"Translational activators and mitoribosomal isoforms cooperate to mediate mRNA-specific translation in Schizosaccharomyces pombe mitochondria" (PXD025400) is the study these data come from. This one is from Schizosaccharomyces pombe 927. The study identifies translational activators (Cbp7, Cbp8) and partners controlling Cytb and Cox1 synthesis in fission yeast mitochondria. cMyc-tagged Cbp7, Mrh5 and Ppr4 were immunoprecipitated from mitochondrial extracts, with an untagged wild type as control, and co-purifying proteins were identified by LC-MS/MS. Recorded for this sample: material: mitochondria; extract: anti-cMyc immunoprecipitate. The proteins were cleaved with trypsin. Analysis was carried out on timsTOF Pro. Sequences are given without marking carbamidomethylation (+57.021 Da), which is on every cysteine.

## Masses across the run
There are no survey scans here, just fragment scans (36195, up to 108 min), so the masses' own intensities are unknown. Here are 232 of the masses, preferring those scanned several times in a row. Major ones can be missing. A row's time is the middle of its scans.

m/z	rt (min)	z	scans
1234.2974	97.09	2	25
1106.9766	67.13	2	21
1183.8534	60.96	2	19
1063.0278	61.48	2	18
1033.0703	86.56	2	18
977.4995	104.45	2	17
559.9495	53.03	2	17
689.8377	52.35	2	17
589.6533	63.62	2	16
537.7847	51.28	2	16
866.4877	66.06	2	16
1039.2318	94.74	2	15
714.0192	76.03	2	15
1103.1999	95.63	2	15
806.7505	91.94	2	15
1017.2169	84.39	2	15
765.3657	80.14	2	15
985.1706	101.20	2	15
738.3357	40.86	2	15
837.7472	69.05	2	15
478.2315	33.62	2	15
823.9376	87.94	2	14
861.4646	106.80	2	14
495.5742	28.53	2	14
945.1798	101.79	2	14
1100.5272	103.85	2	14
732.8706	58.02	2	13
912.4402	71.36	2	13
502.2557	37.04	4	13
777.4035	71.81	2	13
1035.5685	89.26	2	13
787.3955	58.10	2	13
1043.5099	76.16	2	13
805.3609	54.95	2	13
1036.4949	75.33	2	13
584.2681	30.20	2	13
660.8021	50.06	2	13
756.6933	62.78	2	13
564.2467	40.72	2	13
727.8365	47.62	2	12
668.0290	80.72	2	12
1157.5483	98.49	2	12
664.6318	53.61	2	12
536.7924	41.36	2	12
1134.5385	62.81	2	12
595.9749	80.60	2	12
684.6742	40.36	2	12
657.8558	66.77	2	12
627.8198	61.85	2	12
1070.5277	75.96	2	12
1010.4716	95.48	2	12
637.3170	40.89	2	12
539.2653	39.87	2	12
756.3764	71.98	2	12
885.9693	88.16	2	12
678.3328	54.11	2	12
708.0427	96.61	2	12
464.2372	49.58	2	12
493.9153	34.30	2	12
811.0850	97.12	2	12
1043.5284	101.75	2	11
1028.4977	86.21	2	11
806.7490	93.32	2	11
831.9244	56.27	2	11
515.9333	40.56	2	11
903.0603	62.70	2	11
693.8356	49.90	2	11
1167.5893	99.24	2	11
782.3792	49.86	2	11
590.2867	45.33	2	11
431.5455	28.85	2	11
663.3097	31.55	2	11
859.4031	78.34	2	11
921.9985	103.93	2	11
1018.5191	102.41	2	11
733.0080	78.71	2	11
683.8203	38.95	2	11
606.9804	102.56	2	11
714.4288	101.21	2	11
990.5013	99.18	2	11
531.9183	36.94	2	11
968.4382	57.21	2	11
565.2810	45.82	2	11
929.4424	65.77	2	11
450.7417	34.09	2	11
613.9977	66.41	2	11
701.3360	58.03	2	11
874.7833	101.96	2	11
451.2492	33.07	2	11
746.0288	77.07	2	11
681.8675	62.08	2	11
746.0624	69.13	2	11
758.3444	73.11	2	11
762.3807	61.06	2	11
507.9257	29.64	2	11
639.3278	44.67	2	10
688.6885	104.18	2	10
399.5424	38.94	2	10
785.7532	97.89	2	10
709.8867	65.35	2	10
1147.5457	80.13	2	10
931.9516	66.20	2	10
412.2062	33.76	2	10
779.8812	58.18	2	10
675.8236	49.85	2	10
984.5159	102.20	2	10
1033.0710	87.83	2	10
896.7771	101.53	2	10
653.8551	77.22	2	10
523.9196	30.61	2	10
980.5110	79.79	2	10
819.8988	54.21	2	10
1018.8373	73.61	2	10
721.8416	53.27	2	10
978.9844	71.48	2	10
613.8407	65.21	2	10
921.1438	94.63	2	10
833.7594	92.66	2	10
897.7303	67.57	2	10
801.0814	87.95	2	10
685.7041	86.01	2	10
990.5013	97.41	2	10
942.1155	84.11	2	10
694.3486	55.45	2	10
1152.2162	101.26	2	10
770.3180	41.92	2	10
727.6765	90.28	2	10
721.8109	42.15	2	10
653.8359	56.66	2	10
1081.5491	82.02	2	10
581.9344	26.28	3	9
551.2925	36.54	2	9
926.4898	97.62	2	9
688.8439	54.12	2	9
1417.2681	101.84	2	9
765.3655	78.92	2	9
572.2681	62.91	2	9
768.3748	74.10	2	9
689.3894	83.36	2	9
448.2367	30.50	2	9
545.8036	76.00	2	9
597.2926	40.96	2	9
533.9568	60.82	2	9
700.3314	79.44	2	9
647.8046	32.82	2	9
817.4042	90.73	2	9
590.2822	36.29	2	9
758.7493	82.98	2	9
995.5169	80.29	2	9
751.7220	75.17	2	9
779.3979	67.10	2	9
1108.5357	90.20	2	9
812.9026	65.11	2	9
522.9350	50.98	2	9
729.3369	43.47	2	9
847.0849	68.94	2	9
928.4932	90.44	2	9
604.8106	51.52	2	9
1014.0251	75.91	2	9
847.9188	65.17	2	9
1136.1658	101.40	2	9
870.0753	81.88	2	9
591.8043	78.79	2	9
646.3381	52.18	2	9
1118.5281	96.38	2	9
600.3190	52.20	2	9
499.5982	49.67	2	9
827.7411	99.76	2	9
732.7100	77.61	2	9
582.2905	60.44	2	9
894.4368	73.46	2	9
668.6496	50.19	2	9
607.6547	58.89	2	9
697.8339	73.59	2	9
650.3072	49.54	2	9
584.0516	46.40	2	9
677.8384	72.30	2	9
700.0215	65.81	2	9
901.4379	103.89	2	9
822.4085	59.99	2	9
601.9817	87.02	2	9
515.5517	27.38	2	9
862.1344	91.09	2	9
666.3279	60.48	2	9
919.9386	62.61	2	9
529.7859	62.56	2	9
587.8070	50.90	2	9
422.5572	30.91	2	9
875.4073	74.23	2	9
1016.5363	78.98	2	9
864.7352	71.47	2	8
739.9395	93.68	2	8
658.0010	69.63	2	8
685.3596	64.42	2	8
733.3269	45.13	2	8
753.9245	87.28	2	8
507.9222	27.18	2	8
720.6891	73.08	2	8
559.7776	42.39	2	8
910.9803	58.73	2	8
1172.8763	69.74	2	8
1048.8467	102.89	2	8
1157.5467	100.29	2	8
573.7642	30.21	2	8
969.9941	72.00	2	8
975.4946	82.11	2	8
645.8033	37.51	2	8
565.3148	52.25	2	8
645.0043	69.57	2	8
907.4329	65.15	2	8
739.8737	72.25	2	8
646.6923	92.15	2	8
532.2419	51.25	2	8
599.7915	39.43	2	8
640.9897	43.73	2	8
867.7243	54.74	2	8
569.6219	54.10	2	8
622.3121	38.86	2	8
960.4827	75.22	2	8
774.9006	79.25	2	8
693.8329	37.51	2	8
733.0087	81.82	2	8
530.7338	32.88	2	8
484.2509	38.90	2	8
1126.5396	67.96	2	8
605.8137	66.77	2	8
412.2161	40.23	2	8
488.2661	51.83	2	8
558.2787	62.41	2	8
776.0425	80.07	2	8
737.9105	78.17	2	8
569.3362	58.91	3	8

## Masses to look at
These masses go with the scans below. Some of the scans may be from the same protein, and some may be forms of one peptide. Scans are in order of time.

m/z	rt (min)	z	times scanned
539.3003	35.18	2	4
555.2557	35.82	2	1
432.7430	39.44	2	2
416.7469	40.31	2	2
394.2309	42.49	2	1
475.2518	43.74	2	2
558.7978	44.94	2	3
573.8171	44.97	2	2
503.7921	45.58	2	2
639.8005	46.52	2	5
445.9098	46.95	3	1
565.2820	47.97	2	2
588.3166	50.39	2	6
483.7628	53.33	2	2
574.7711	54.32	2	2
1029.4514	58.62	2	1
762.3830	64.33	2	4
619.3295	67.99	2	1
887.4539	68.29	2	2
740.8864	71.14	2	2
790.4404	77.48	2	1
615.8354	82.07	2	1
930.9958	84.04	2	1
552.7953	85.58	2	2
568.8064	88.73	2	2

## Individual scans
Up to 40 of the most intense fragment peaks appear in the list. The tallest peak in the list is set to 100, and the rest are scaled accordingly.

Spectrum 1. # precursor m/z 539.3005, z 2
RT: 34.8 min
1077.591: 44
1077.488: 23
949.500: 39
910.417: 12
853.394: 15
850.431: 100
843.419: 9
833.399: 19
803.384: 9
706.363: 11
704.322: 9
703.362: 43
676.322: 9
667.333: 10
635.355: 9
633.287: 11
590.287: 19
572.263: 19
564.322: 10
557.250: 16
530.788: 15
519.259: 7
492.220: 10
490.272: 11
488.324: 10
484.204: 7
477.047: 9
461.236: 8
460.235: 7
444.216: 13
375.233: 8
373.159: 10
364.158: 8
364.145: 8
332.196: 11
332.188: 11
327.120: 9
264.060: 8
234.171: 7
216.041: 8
Sequence: KVFLEENAK
Conf.: firm, 99%
Source protein: Protein arg11, mitochondrial (arg11, P31318)
Peak assignments:
332.196	y3
461.236	y4
488.324	b4
530.788	precursor-NH3^2
572.263	y5-H2O
703.362	y6
833.399	y7-NH3
843.419	b7-NH3
850.431	y7
949.500	y8
1077.591	precursor

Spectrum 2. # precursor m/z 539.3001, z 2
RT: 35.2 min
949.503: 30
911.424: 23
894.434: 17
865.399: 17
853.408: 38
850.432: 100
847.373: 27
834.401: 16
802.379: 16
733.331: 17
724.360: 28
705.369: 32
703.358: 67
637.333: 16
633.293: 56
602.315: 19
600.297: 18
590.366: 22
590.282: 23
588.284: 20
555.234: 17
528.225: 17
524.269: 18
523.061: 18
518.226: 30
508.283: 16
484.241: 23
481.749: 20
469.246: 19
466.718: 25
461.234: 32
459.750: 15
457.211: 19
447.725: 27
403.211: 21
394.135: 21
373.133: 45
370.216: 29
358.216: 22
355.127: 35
Same precursor as scan 1 and at about the same time. Recurring here: that scan's y4, y6, y7 and y8.
Sequence: KVFLEENAK
Conf.: firm, 99%
Source protein: Protein arg11, mitochondrial (arg11, P31318)
Peak assignments:
355.127	internal EEN-H2O
358.216	b3-NH3
373.133	internal EEN
461.234	y4
590.282	y5
703.358	y6
850.432	y7
949.503	y8

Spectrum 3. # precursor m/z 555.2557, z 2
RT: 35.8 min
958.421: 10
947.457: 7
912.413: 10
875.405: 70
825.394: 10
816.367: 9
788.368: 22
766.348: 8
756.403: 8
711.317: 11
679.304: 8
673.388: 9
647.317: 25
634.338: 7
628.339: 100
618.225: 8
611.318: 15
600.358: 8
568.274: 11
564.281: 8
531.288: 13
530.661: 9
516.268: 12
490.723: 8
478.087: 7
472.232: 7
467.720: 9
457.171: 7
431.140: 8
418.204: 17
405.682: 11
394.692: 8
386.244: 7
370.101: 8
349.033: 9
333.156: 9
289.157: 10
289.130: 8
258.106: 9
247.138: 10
Sequence: AYSCPIENR
Conf.: firm, 99%
Source protein: Sorbose reductase sou1 (sou1, Q9Y6Z9)
Peak assignments:
289.157	y2
394.692	y6^2
418.204	y3
531.288	y4
611.318	y5-NH3
628.339	y5
788.368	y6
875.405	y7

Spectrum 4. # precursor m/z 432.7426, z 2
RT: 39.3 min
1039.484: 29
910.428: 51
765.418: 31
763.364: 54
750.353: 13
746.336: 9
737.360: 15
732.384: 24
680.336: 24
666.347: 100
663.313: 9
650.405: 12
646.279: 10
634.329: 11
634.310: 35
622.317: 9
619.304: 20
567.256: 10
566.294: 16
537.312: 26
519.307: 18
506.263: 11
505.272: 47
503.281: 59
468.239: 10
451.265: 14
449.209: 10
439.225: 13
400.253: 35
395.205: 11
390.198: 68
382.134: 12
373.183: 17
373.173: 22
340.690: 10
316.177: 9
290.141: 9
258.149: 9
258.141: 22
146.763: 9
Sequence: VVYLNEK
Conf.: good, 90%
Source protein: Protein arg11, mitochondrial (arg11, P31318)
Peak assignments:
258.149	y2-H2O
373.173	y3-NH3
390.198	y3
503.281	y4
666.347	y5
765.418	y6

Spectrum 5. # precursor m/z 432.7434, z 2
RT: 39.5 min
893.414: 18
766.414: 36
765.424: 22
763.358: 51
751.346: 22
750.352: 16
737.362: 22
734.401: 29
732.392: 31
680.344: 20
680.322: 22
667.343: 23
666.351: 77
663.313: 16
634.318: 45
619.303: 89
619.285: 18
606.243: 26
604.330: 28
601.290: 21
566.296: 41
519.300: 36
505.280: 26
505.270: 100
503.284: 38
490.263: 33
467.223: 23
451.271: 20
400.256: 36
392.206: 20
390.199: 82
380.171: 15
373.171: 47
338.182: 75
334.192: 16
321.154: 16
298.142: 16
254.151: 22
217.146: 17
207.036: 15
The same precursor as scan 4 and at about the same time. Shared peaks include that scan's y3, y4, y5 and y6.
Sequence: VVYLNEK
Conf.: good, 85%
Source protein: Protein arg11, mitochondrial (arg11, P31318)
Peak assignments:
373.171	y3-NH3
390.199	y3
490.263	internal VYLN
503.284	y4
666.351	y5
765.424	y6

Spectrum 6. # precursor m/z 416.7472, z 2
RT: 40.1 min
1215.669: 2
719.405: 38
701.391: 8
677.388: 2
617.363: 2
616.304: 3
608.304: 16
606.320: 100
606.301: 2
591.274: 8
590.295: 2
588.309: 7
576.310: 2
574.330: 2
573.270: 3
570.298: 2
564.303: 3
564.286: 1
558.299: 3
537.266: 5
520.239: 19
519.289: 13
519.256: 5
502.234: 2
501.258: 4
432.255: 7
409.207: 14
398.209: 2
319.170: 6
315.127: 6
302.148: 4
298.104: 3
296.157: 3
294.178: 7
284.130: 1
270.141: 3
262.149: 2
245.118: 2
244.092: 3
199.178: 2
Sequence: ILSSIGSR
Conf.: firm, 99%
Source protein: Protein arg11, mitochondrial (arg11, P31318)
Peak assignments:
199.178	a2
262.149	y2
302.148	y3-NH3
319.170	y3
432.255	y4
519.289	y5
588.309	y6-H2O
606.320	y6
701.391	y7-H2O
719.405	y7

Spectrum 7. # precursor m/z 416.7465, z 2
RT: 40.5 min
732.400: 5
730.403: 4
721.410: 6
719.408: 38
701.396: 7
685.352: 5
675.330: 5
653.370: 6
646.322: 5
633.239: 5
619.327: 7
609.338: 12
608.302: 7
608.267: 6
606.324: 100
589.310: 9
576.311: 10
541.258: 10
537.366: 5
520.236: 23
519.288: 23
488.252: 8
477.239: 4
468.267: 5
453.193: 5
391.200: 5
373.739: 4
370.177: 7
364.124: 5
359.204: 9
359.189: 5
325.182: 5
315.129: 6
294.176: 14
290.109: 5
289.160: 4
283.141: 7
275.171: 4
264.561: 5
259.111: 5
Same precursor as scan 6 and at about the same time. Shared peaks include that scan's y5, y6 and y7.
Sequence: ILSSIGSR
Conf.: good, 90%
Source protein: Protein arg11, mitochondrial (arg11, P31318)
Peak assignments:
519.288	y5
606.324	y6
701.396	y7-H2O
719.408	y7

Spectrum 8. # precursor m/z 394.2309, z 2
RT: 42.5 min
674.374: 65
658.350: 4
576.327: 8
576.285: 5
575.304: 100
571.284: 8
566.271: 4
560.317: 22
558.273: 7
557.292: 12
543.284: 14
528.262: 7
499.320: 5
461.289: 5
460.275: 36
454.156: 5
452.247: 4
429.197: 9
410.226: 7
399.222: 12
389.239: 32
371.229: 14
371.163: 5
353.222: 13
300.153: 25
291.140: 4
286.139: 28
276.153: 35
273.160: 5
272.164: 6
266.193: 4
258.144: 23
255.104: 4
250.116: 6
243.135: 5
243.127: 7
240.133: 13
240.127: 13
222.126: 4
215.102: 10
Sequence: LVDALEK
Conf.: firm, 99%
Source protein: Protein arg11, mitochondrial (arg11, P31318)
Peak assignments:
215.102	internal VD
222.126	y4-NH3^2
243.135	internal LE
258.144	y2-H2O
276.153	y2
286.139	internal VDA
300.153	internal DAL
371.229	y3-H2O
389.239	y3
399.222	b4
429.197	internal DALE
460.275	y4
557.292	y5-H2O
558.273	y5-NH3
575.304	y5
674.374	y6

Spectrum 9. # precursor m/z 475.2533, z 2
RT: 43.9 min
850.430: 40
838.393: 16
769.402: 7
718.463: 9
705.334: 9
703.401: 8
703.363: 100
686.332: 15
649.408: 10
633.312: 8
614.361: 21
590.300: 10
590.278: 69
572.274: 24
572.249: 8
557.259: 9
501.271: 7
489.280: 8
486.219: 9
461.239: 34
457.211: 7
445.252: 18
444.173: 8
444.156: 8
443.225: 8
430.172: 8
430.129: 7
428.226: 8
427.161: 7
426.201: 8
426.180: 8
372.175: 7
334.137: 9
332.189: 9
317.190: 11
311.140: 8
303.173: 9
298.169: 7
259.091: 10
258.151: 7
Compared with scan 2, this peptide measures about 128.09 Da lighter. Shared peaks include scan 2's y4, y5, y6 and y7.
Sequence: VFLEENAK
Conf.: firm, 99%
Source protein: Protein arg11, mitochondrial (arg11, P31318)
Peak assignments:
259.091	internal EE
332.189	y3
372.175	internal LEE
443.225	y4-H2O
444.173	internal EENA
461.239	y4
486.219	internal LEEN
489.280	b4
572.274	y5-H2O
590.278	y5
686.332	y6-NH3
703.363	y6
850.430	y7

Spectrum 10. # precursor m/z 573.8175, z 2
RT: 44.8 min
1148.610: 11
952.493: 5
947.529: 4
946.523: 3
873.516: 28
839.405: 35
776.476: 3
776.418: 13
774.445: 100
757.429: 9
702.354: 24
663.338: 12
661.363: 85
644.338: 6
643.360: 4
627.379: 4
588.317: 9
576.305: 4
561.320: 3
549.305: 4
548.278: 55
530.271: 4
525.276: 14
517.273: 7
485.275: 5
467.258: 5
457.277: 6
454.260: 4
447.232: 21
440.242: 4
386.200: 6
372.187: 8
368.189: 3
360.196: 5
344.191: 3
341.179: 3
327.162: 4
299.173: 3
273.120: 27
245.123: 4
Sequence: unknown
Seems to contain ions of: GSGAVLLTSQGR (2+, m/z 573.32): b4 273.120, b5 372.187, y4 447.232, b6 485.275, y5 548.278, y6 661.363, y7 774.445, y8 873.516

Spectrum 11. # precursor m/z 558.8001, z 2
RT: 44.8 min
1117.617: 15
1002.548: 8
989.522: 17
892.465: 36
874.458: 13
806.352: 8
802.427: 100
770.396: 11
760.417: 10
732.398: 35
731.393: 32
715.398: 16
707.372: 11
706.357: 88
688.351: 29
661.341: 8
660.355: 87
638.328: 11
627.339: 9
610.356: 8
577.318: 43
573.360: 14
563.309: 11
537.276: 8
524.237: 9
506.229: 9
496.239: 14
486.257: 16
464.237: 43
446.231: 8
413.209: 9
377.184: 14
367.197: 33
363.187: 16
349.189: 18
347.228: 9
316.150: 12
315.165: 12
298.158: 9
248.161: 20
Sequence: NSLAAPSESLK
Conf.: firm, 99%
Source protein: Protein arg11, mitochondrial (arg11, P31318)
Peak assignments:
315.165	b3
347.228	y3
563.309	y5
660.355	y6
731.393	y7
802.427	y8
1002.548	y10
Likely also present: EPSVELTDTK (2+, m/z 559.78): y2 248.161, y3 363.187, y4 464.237, y5 577.318, y6 706.357, y8 892.465

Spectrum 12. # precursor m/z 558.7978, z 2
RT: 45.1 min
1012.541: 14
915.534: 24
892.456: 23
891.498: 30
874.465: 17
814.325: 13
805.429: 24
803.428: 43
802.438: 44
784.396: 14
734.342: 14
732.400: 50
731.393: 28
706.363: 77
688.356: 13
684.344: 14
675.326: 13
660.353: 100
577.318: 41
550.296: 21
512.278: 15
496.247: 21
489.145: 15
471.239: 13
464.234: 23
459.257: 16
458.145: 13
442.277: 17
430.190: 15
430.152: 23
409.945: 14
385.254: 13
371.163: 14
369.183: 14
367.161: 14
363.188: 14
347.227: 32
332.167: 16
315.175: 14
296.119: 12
The same precursor as scan 11 and at about the same time. Shared peaks include that scan's y3, y6, y7 and y8.
Sequence: NSLAAPSESLK
Conf.: good, 90%
Source protein: Protein arg11, mitochondrial (arg11, P31318)
Peak assignments:
347.227	y3
369.183	b4-NH3
550.296	precursor-NH3^2
660.353	y6
731.393	y7
802.438	y8
Likely also present: EPSVELTDTK (2+, m/z 559.78): y3 363.188, y4 464.234, y5 577.318, y6 706.363, y7 805.429, y8 892.456

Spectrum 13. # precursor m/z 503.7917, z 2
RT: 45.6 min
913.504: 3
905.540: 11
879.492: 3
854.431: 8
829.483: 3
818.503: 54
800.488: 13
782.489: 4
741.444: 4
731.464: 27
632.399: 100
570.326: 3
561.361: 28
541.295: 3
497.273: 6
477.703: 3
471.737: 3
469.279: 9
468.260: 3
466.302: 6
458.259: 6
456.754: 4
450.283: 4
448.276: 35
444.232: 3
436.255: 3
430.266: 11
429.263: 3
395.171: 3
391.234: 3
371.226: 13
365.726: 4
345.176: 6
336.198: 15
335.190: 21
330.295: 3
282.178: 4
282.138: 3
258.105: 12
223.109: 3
Sequence: TSSVAIISTK
Conf.: firm, 99%
Source protein: Protein arg11, mitochondrial (arg11, P31318)
Peak assignments:
258.105	b3-H2O
335.190	y3
345.176	internal SSVA
371.226	internal SVAI
430.266	y4-H2O
448.276	y4
541.295	b6-H2O
561.361	y5
632.399	y6
731.464	y7
800.488	y8-H2O
818.503	y8
905.540	y9

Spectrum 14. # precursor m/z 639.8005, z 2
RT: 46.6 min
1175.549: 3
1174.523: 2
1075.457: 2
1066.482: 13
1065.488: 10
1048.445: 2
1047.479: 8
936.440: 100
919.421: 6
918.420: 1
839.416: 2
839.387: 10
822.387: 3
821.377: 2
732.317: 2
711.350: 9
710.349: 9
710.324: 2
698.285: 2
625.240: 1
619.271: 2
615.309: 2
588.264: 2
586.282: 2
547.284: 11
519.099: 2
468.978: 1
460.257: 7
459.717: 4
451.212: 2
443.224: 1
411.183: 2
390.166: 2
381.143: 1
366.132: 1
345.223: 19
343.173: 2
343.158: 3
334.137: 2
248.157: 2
Sequence: NVEPEYSDGIR
Conf.: firm, 99%
Source protein: Protein arg11, mitochondrial (arg11, P31318)
Peak assignments:
343.158	b3
345.223	y3
366.132	internal YSD
390.166	internal PEY
443.224	y4-NH3
459.717	y8-H2O^2
460.257	y4
547.284	y5
710.349	y6
732.317	b6
821.377	y7-H2O
839.387	y7
918.420	y8-H2O
919.421	y8-NH3
936.440	y8
1047.479	y9-H2O
1048.445	y9-NH3
1065.488	y9

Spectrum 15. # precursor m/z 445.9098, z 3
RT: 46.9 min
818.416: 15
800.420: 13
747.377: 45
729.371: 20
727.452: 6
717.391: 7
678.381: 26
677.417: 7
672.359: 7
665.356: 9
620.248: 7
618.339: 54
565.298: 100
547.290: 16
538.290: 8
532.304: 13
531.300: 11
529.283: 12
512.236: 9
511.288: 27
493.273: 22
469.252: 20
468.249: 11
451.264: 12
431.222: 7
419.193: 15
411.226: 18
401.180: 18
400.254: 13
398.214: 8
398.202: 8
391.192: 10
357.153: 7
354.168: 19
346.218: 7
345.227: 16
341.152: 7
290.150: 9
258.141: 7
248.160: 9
Sequence: ELEGTKLPGYTK
Conf.: firm, 98%
Source protein: Protein arg11, mitochondrial (arg11, P31318)
Peak assignments:
248.160	y2
354.168	b3-H2O
400.254	internal GTKL
411.226	y3
419.193	internal PGYT
468.249	y4
512.236	b5-H2O
538.290	y10-H2O^2
547.290	y10^2
565.298	y5
678.381	y6

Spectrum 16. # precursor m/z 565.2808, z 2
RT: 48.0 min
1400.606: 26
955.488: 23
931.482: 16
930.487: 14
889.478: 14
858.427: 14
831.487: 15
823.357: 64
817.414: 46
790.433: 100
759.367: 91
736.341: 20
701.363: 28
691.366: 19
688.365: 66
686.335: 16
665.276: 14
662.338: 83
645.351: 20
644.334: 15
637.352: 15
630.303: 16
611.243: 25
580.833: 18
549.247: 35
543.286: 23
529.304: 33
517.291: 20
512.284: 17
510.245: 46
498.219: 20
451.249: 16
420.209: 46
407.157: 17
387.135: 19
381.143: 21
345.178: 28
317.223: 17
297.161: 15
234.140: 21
Sequence: no reliable match

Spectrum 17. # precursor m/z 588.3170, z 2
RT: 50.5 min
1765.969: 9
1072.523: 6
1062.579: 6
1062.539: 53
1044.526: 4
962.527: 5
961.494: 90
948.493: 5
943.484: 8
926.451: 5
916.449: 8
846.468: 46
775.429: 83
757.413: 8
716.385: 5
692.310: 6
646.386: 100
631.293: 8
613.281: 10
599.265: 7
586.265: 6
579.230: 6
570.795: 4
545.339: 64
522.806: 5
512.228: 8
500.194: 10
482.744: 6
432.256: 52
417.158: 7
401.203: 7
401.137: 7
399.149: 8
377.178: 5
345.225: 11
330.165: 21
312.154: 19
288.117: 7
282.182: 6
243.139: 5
Sequence: ITDAETLSVAR
Conf.: firm, 99%
Source protein: Protein arg11, mitochondrial (arg11, P31318)
Peak assignments:
288.117	internal TDA
312.154	b3-H2O
330.165	b3
345.225	y3
401.203	b4
417.158	internal TDAE
432.256	y4
545.339	y5
613.281	b6-H2O
631.293	b6
646.386	y6
757.413	y7-H2O
775.429	y7
846.468	y8
943.484	y9-H2O
961.494	y9
1044.526	y10-H2O
1062.539	y10

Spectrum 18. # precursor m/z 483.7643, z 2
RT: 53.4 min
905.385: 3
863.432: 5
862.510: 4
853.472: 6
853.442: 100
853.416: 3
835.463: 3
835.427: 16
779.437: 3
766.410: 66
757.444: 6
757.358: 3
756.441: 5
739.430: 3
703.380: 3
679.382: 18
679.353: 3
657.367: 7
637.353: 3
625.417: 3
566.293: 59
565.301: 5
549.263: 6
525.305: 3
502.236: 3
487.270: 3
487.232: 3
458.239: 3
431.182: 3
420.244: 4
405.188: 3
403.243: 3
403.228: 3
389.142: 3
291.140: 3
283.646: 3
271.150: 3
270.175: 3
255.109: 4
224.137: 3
Sequence: ISSIYLDR
Conf.: firm, 99%
Source protein: Protein arg11, mitochondrial (arg11, P31318)
Peak assignments:
283.646	y4^2
403.228	y3
549.263	y4-NH3
566.293	y4
679.382	y5
766.410	y6
835.427	y7-H2O
853.442	y7

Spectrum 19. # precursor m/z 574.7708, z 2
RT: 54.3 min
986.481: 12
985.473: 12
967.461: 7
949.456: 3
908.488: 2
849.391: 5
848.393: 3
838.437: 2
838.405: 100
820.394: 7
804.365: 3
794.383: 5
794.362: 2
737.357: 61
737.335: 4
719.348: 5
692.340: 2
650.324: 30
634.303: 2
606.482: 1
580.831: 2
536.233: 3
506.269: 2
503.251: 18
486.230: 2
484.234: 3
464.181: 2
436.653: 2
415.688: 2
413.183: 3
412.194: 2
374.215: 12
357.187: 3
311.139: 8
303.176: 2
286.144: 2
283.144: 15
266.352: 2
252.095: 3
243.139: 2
Sequence: YFTSFEAQR
Conf.: firm, 99%
Source protein: Protein arg11, mitochondrial (arg11, P31318)
Peak assignments:
283.144	a2
303.176	y2
311.139	b2
357.187	y3-NH3
374.215	y3
484.234	y8-H2O^2
486.230	y4-NH3
503.251	y4
650.324	y5
719.348	y6-H2O
737.357	y6
820.394	y7-H2O
838.405	y7
967.461	y8-H2O
985.473	y8
986.481	y8 M+1

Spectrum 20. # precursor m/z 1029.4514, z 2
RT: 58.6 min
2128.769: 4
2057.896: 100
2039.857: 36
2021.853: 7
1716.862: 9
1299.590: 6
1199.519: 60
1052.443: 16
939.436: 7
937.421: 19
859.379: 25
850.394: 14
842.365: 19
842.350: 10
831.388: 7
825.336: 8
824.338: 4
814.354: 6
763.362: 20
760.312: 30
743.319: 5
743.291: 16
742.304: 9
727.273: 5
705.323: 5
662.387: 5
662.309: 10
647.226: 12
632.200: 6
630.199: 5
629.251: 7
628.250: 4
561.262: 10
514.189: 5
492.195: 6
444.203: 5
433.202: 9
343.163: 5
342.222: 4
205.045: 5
Sequence: SDNTNDLVFDSSTTQEER
Conf.: firm, 99%
Source protein: RNA-binding post-transcriptional regulator cip2 (cip2, Q09868)
Peak assignments:
343.163	internal NDL
433.202	y3
514.189	b5-H2O
561.262	y4
630.199	b6-NH3
647.226	b6
662.309	y5
742.304	b7-H2O
743.291	b7-NH3
760.312	b7
763.362	y6
831.388	a8
842.350	b8-NH3
850.394	y7
859.379	b8
937.421	y8
1052.443	y9
1199.519	y10
2057.896	precursor

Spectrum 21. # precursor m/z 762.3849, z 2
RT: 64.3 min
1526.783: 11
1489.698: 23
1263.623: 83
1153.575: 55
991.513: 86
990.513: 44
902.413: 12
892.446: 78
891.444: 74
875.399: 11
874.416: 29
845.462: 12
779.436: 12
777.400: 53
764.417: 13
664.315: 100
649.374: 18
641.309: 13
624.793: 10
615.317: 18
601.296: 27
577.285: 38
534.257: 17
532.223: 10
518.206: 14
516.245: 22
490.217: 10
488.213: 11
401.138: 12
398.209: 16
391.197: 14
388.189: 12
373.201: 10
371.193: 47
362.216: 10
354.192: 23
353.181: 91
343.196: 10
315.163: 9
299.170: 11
Sequence: EIQYVNLSTDDVK
Conf.: firm, 99%
Source protein: Protein arg11, mitochondrial (arg11, P31318)
Peak assignments:
343.196	a3
353.181	b3-H2O
371.193	b3
391.197	internal QYV
516.245	b4-H2O
534.257	b4
577.285	y5
615.317	b5-H2O
664.315	y6
777.400	y7
874.416	y8-NH3
891.444	y8
892.446	y8 M+1
990.513	y9
1153.575	y10
1263.623	y11-H2O

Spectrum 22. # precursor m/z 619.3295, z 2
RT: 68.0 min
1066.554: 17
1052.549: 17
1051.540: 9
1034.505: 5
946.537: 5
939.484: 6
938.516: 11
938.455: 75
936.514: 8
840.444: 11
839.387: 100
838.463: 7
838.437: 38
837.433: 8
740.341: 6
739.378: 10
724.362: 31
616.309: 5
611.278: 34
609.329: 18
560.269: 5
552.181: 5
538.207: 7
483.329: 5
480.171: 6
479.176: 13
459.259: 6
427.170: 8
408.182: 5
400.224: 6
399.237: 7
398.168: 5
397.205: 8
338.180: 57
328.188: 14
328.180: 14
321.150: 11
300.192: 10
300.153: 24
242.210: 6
Sequence: SVIVDLSADYR
Conf.: firm, 99%
Source protein: Protein arg11, mitochondrial (arg11, P31318)
Peak assignments:
300.192	b3
321.150	y2-NH3
328.188	internal IVD
338.180	y2
611.278	y5
724.362	y6
839.387	y7
938.455	y8
1034.505	y9-NH3
1051.540	y9

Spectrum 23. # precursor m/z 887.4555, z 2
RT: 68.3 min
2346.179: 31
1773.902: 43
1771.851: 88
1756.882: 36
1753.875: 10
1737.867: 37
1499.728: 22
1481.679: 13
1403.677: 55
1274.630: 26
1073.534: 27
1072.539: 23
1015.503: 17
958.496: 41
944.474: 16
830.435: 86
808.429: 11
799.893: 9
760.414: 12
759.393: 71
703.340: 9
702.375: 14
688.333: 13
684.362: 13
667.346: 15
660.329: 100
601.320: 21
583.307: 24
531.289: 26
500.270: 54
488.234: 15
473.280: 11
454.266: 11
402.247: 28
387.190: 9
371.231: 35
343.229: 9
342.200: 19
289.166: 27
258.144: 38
Sequence: SAVIETTNQAVEELGGR
Conf.: firm, 99%
Source protein: Sorbose reductase sou1 (sou1, Q9Y6Z9)
Peak assignments:
258.144	b3
289.166	y3
342.200	internal VIE
371.231	b4
402.247	y4
500.270	b5
531.289	y5
583.307	b6-H2O
601.320	b6
660.329	y6
684.362	b7-H2O
702.375	b7
759.393	y7
799.893	y15-NH3^2
808.429	y15^2
830.435	y8
944.474	b9
958.496	y9
1015.503	b10
1072.539	y10
1073.534	y10 M+1
1274.630	y12
1403.677	y13
1499.728	y14-NH3
1773.902	precursor

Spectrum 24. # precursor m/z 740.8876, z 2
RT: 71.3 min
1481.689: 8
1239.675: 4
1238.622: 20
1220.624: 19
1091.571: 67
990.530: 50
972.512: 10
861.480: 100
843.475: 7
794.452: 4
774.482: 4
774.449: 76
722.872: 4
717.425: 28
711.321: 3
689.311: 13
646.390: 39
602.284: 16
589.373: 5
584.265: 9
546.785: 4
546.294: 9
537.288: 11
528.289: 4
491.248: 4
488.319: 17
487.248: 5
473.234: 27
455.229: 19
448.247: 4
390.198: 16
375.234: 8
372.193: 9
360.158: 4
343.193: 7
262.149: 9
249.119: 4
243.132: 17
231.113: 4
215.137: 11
Sequence: ELFTESGAGTLISR
Conf.: firm, 99%
Source protein: Protein arg11, mitochondrial (arg11, P31318)
Peak assignments:
215.137	a2
243.132	b2
262.149	y2
372.193	b3-H2O
375.234	y3
390.198	b3
473.234	b4-H2O
487.248	y10-NH3^2
488.319	y4
491.248	b4
537.288	y11-H2O^2
546.294	y11^2
589.373	y5
602.284	b5-H2O
646.390	y6
689.311	b6-H2O
717.425	y7
774.449	y8
843.475	y9-H2O
861.480	y9
972.512	y10-H2O
990.530	y10
1091.571	y11
1220.624	y12-H2O
1238.622	y12

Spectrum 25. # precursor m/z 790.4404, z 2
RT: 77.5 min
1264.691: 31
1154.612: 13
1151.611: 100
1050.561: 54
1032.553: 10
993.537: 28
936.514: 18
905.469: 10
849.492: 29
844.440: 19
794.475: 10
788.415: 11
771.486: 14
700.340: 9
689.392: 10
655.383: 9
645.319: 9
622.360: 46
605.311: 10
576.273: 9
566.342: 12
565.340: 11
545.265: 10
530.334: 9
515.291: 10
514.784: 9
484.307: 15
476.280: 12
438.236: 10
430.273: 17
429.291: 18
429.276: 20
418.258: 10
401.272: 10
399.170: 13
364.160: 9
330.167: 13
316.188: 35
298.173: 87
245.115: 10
Sequence: TTLITGGSGGIGFSIAK
Conf.: firm, 99%
Source protein: Sorbose reductase sou1 (sou1, Q9Y6Z9)
Peak assignments:
298.173	b3-H2O
316.188	b3
429.276	b4
565.340	y5
622.360	y6
689.392	y15^2
788.415	b9
849.492	y9
936.514	y10
993.537	y11
1032.553	y12-H2O
1050.561	y12
1151.611	y13
1264.691	y14

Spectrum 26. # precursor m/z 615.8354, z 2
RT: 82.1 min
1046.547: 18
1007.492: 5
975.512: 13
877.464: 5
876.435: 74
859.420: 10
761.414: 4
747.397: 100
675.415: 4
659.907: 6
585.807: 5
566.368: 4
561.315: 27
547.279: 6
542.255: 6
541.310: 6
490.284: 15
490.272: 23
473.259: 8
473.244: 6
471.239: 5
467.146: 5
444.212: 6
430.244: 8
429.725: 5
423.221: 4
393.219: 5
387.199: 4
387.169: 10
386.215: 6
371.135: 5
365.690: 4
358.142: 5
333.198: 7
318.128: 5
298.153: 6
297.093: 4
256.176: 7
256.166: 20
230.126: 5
Sequence: ALAVEWAPFAR
Conf.: firm, 99%
Source protein: Sorbose reductase sou1 (sou1, Q9Y6Z9)
Peak assignments:
256.166	b3
365.690	y6-NH3^2
387.169	internal EWA
393.219	y3
473.244	y4-NH3
490.272	y4
561.315	y5
747.397	y6
859.420	y7-NH3
876.435	y7
975.512	y8
1046.547	y9

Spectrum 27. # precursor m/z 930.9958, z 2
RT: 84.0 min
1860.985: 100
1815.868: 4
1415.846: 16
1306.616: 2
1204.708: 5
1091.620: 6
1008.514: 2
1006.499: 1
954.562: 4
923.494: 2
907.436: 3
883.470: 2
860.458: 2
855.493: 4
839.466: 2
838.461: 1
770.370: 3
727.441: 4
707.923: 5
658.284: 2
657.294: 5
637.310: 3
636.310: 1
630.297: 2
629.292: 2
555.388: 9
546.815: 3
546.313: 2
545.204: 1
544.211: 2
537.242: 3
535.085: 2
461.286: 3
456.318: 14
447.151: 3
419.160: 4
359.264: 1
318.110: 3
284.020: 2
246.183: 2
Sequence: YN(-nh3)GEPLIHVQGDVPLVK
Conf.: fair, 70%
Source protein: Protein arg11, mitochondrial (arg11, P31318), if the peptide is right
Peak assignments:
246.183	y2
318.110	b3
359.264	y3
447.151	b4
456.318	y4
461.286	internal PLIH
544.211	b5
546.313	y10^2
555.388	y5
629.292	a6
657.294	b6
707.923	y13^2
727.441	y7
770.370	b7
838.461	y8-NH3
855.493	y8
907.436	b8
954.562	y9
1006.499	b9
1091.620	y10
1204.708	y11
1306.616	b12
1860.985	precursor

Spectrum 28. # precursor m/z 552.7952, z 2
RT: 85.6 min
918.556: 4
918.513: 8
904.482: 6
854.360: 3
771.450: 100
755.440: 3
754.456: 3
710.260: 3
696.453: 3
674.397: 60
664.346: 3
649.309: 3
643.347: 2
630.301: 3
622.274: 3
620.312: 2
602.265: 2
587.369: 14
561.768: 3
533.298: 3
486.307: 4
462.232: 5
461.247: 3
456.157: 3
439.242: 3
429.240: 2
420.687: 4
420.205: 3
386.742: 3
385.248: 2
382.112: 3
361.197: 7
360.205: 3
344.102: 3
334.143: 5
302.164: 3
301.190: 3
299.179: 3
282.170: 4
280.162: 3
Sequence: ADFPSLLWR
Conf.: firm, 99%
Source protein: Protein arg11, mitochondrial (arg11, P31318)
Peak assignments:
334.143	b3
361.197	y2
587.369	y4
674.397	y5
771.450	y6
918.513	y7

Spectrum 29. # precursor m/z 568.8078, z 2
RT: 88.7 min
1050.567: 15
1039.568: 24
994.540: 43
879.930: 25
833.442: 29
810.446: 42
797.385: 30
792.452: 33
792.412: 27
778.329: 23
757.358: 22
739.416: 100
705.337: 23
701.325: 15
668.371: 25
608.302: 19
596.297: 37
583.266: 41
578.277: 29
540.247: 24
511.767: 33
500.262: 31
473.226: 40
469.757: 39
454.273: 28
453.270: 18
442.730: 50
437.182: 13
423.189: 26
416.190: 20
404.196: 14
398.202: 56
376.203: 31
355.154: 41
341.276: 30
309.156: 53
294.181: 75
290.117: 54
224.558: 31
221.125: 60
Sequence: unidentified

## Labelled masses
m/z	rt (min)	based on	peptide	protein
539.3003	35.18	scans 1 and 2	KVFLEENAK	arg11
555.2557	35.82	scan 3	AYSCPIENR	sou1
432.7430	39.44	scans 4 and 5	VVYLNEK	arg11
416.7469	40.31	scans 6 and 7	ILSSIGSR	arg11
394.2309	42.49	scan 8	LVDALEK	arg11
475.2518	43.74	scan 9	VFLEENAK	arg11
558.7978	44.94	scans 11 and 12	NSLAAPSESLK	arg11
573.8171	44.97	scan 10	unassigned	-
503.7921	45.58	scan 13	TSSVAIISTK	arg11
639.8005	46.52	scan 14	NVEPEYSDGIR	arg11
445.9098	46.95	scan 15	ELEGTKLPGYTK	arg11
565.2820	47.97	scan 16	unassigned	-
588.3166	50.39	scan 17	ITDAETLSVAR	arg11
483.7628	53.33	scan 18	ISSIYLDR	arg11
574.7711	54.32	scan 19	YFTSFEAQR	arg11
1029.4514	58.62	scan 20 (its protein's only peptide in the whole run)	SDNTNDLVFDSSTTQEER	cip2 (rests on one peptide)
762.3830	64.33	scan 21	EIQYVNLSTDDVK	arg11
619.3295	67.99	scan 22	SVIVDLSADYR	arg11
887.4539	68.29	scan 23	SAVIETTNQAVEELGGR	sou1
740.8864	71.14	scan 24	ELFTESGAGTLISR	arg11
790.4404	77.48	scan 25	TTLITGGSGGIGFSIAK	sou1
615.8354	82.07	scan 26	ALAVEWAPFAR	sou1
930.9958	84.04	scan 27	YN(-nh3)GEPLIHVQGDVPLVK (uncertain)	arg11, if the peptide is right
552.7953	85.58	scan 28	ADFPSLLWR	arg11
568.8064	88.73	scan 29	unassigned	-

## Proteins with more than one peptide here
- Scans 1, 2, 4, 5, 6, 7, 8, 9, 11, 12, 13, 14, 15, 17, 18, 19, 21, 22, 24 and 28: 16 peptides of Protein arg11, mitochondrial (arg11, P31318). These scans cover residues 68-75, 84-92, 142-179, 260-266, 278-285, 317-326, 331-344, 370-380, 439-447, 605-616, 618-630 and 664-674 of its 885 residues. Scan 27 may belong here too.
- Scans 3, 23, 25 and 26: 4 peptides of Sorbose reductase sou1 (sou1, Q9Y6Z9). These scans cover residues 11-27, 63-88 and 176-186 of its 255 residues.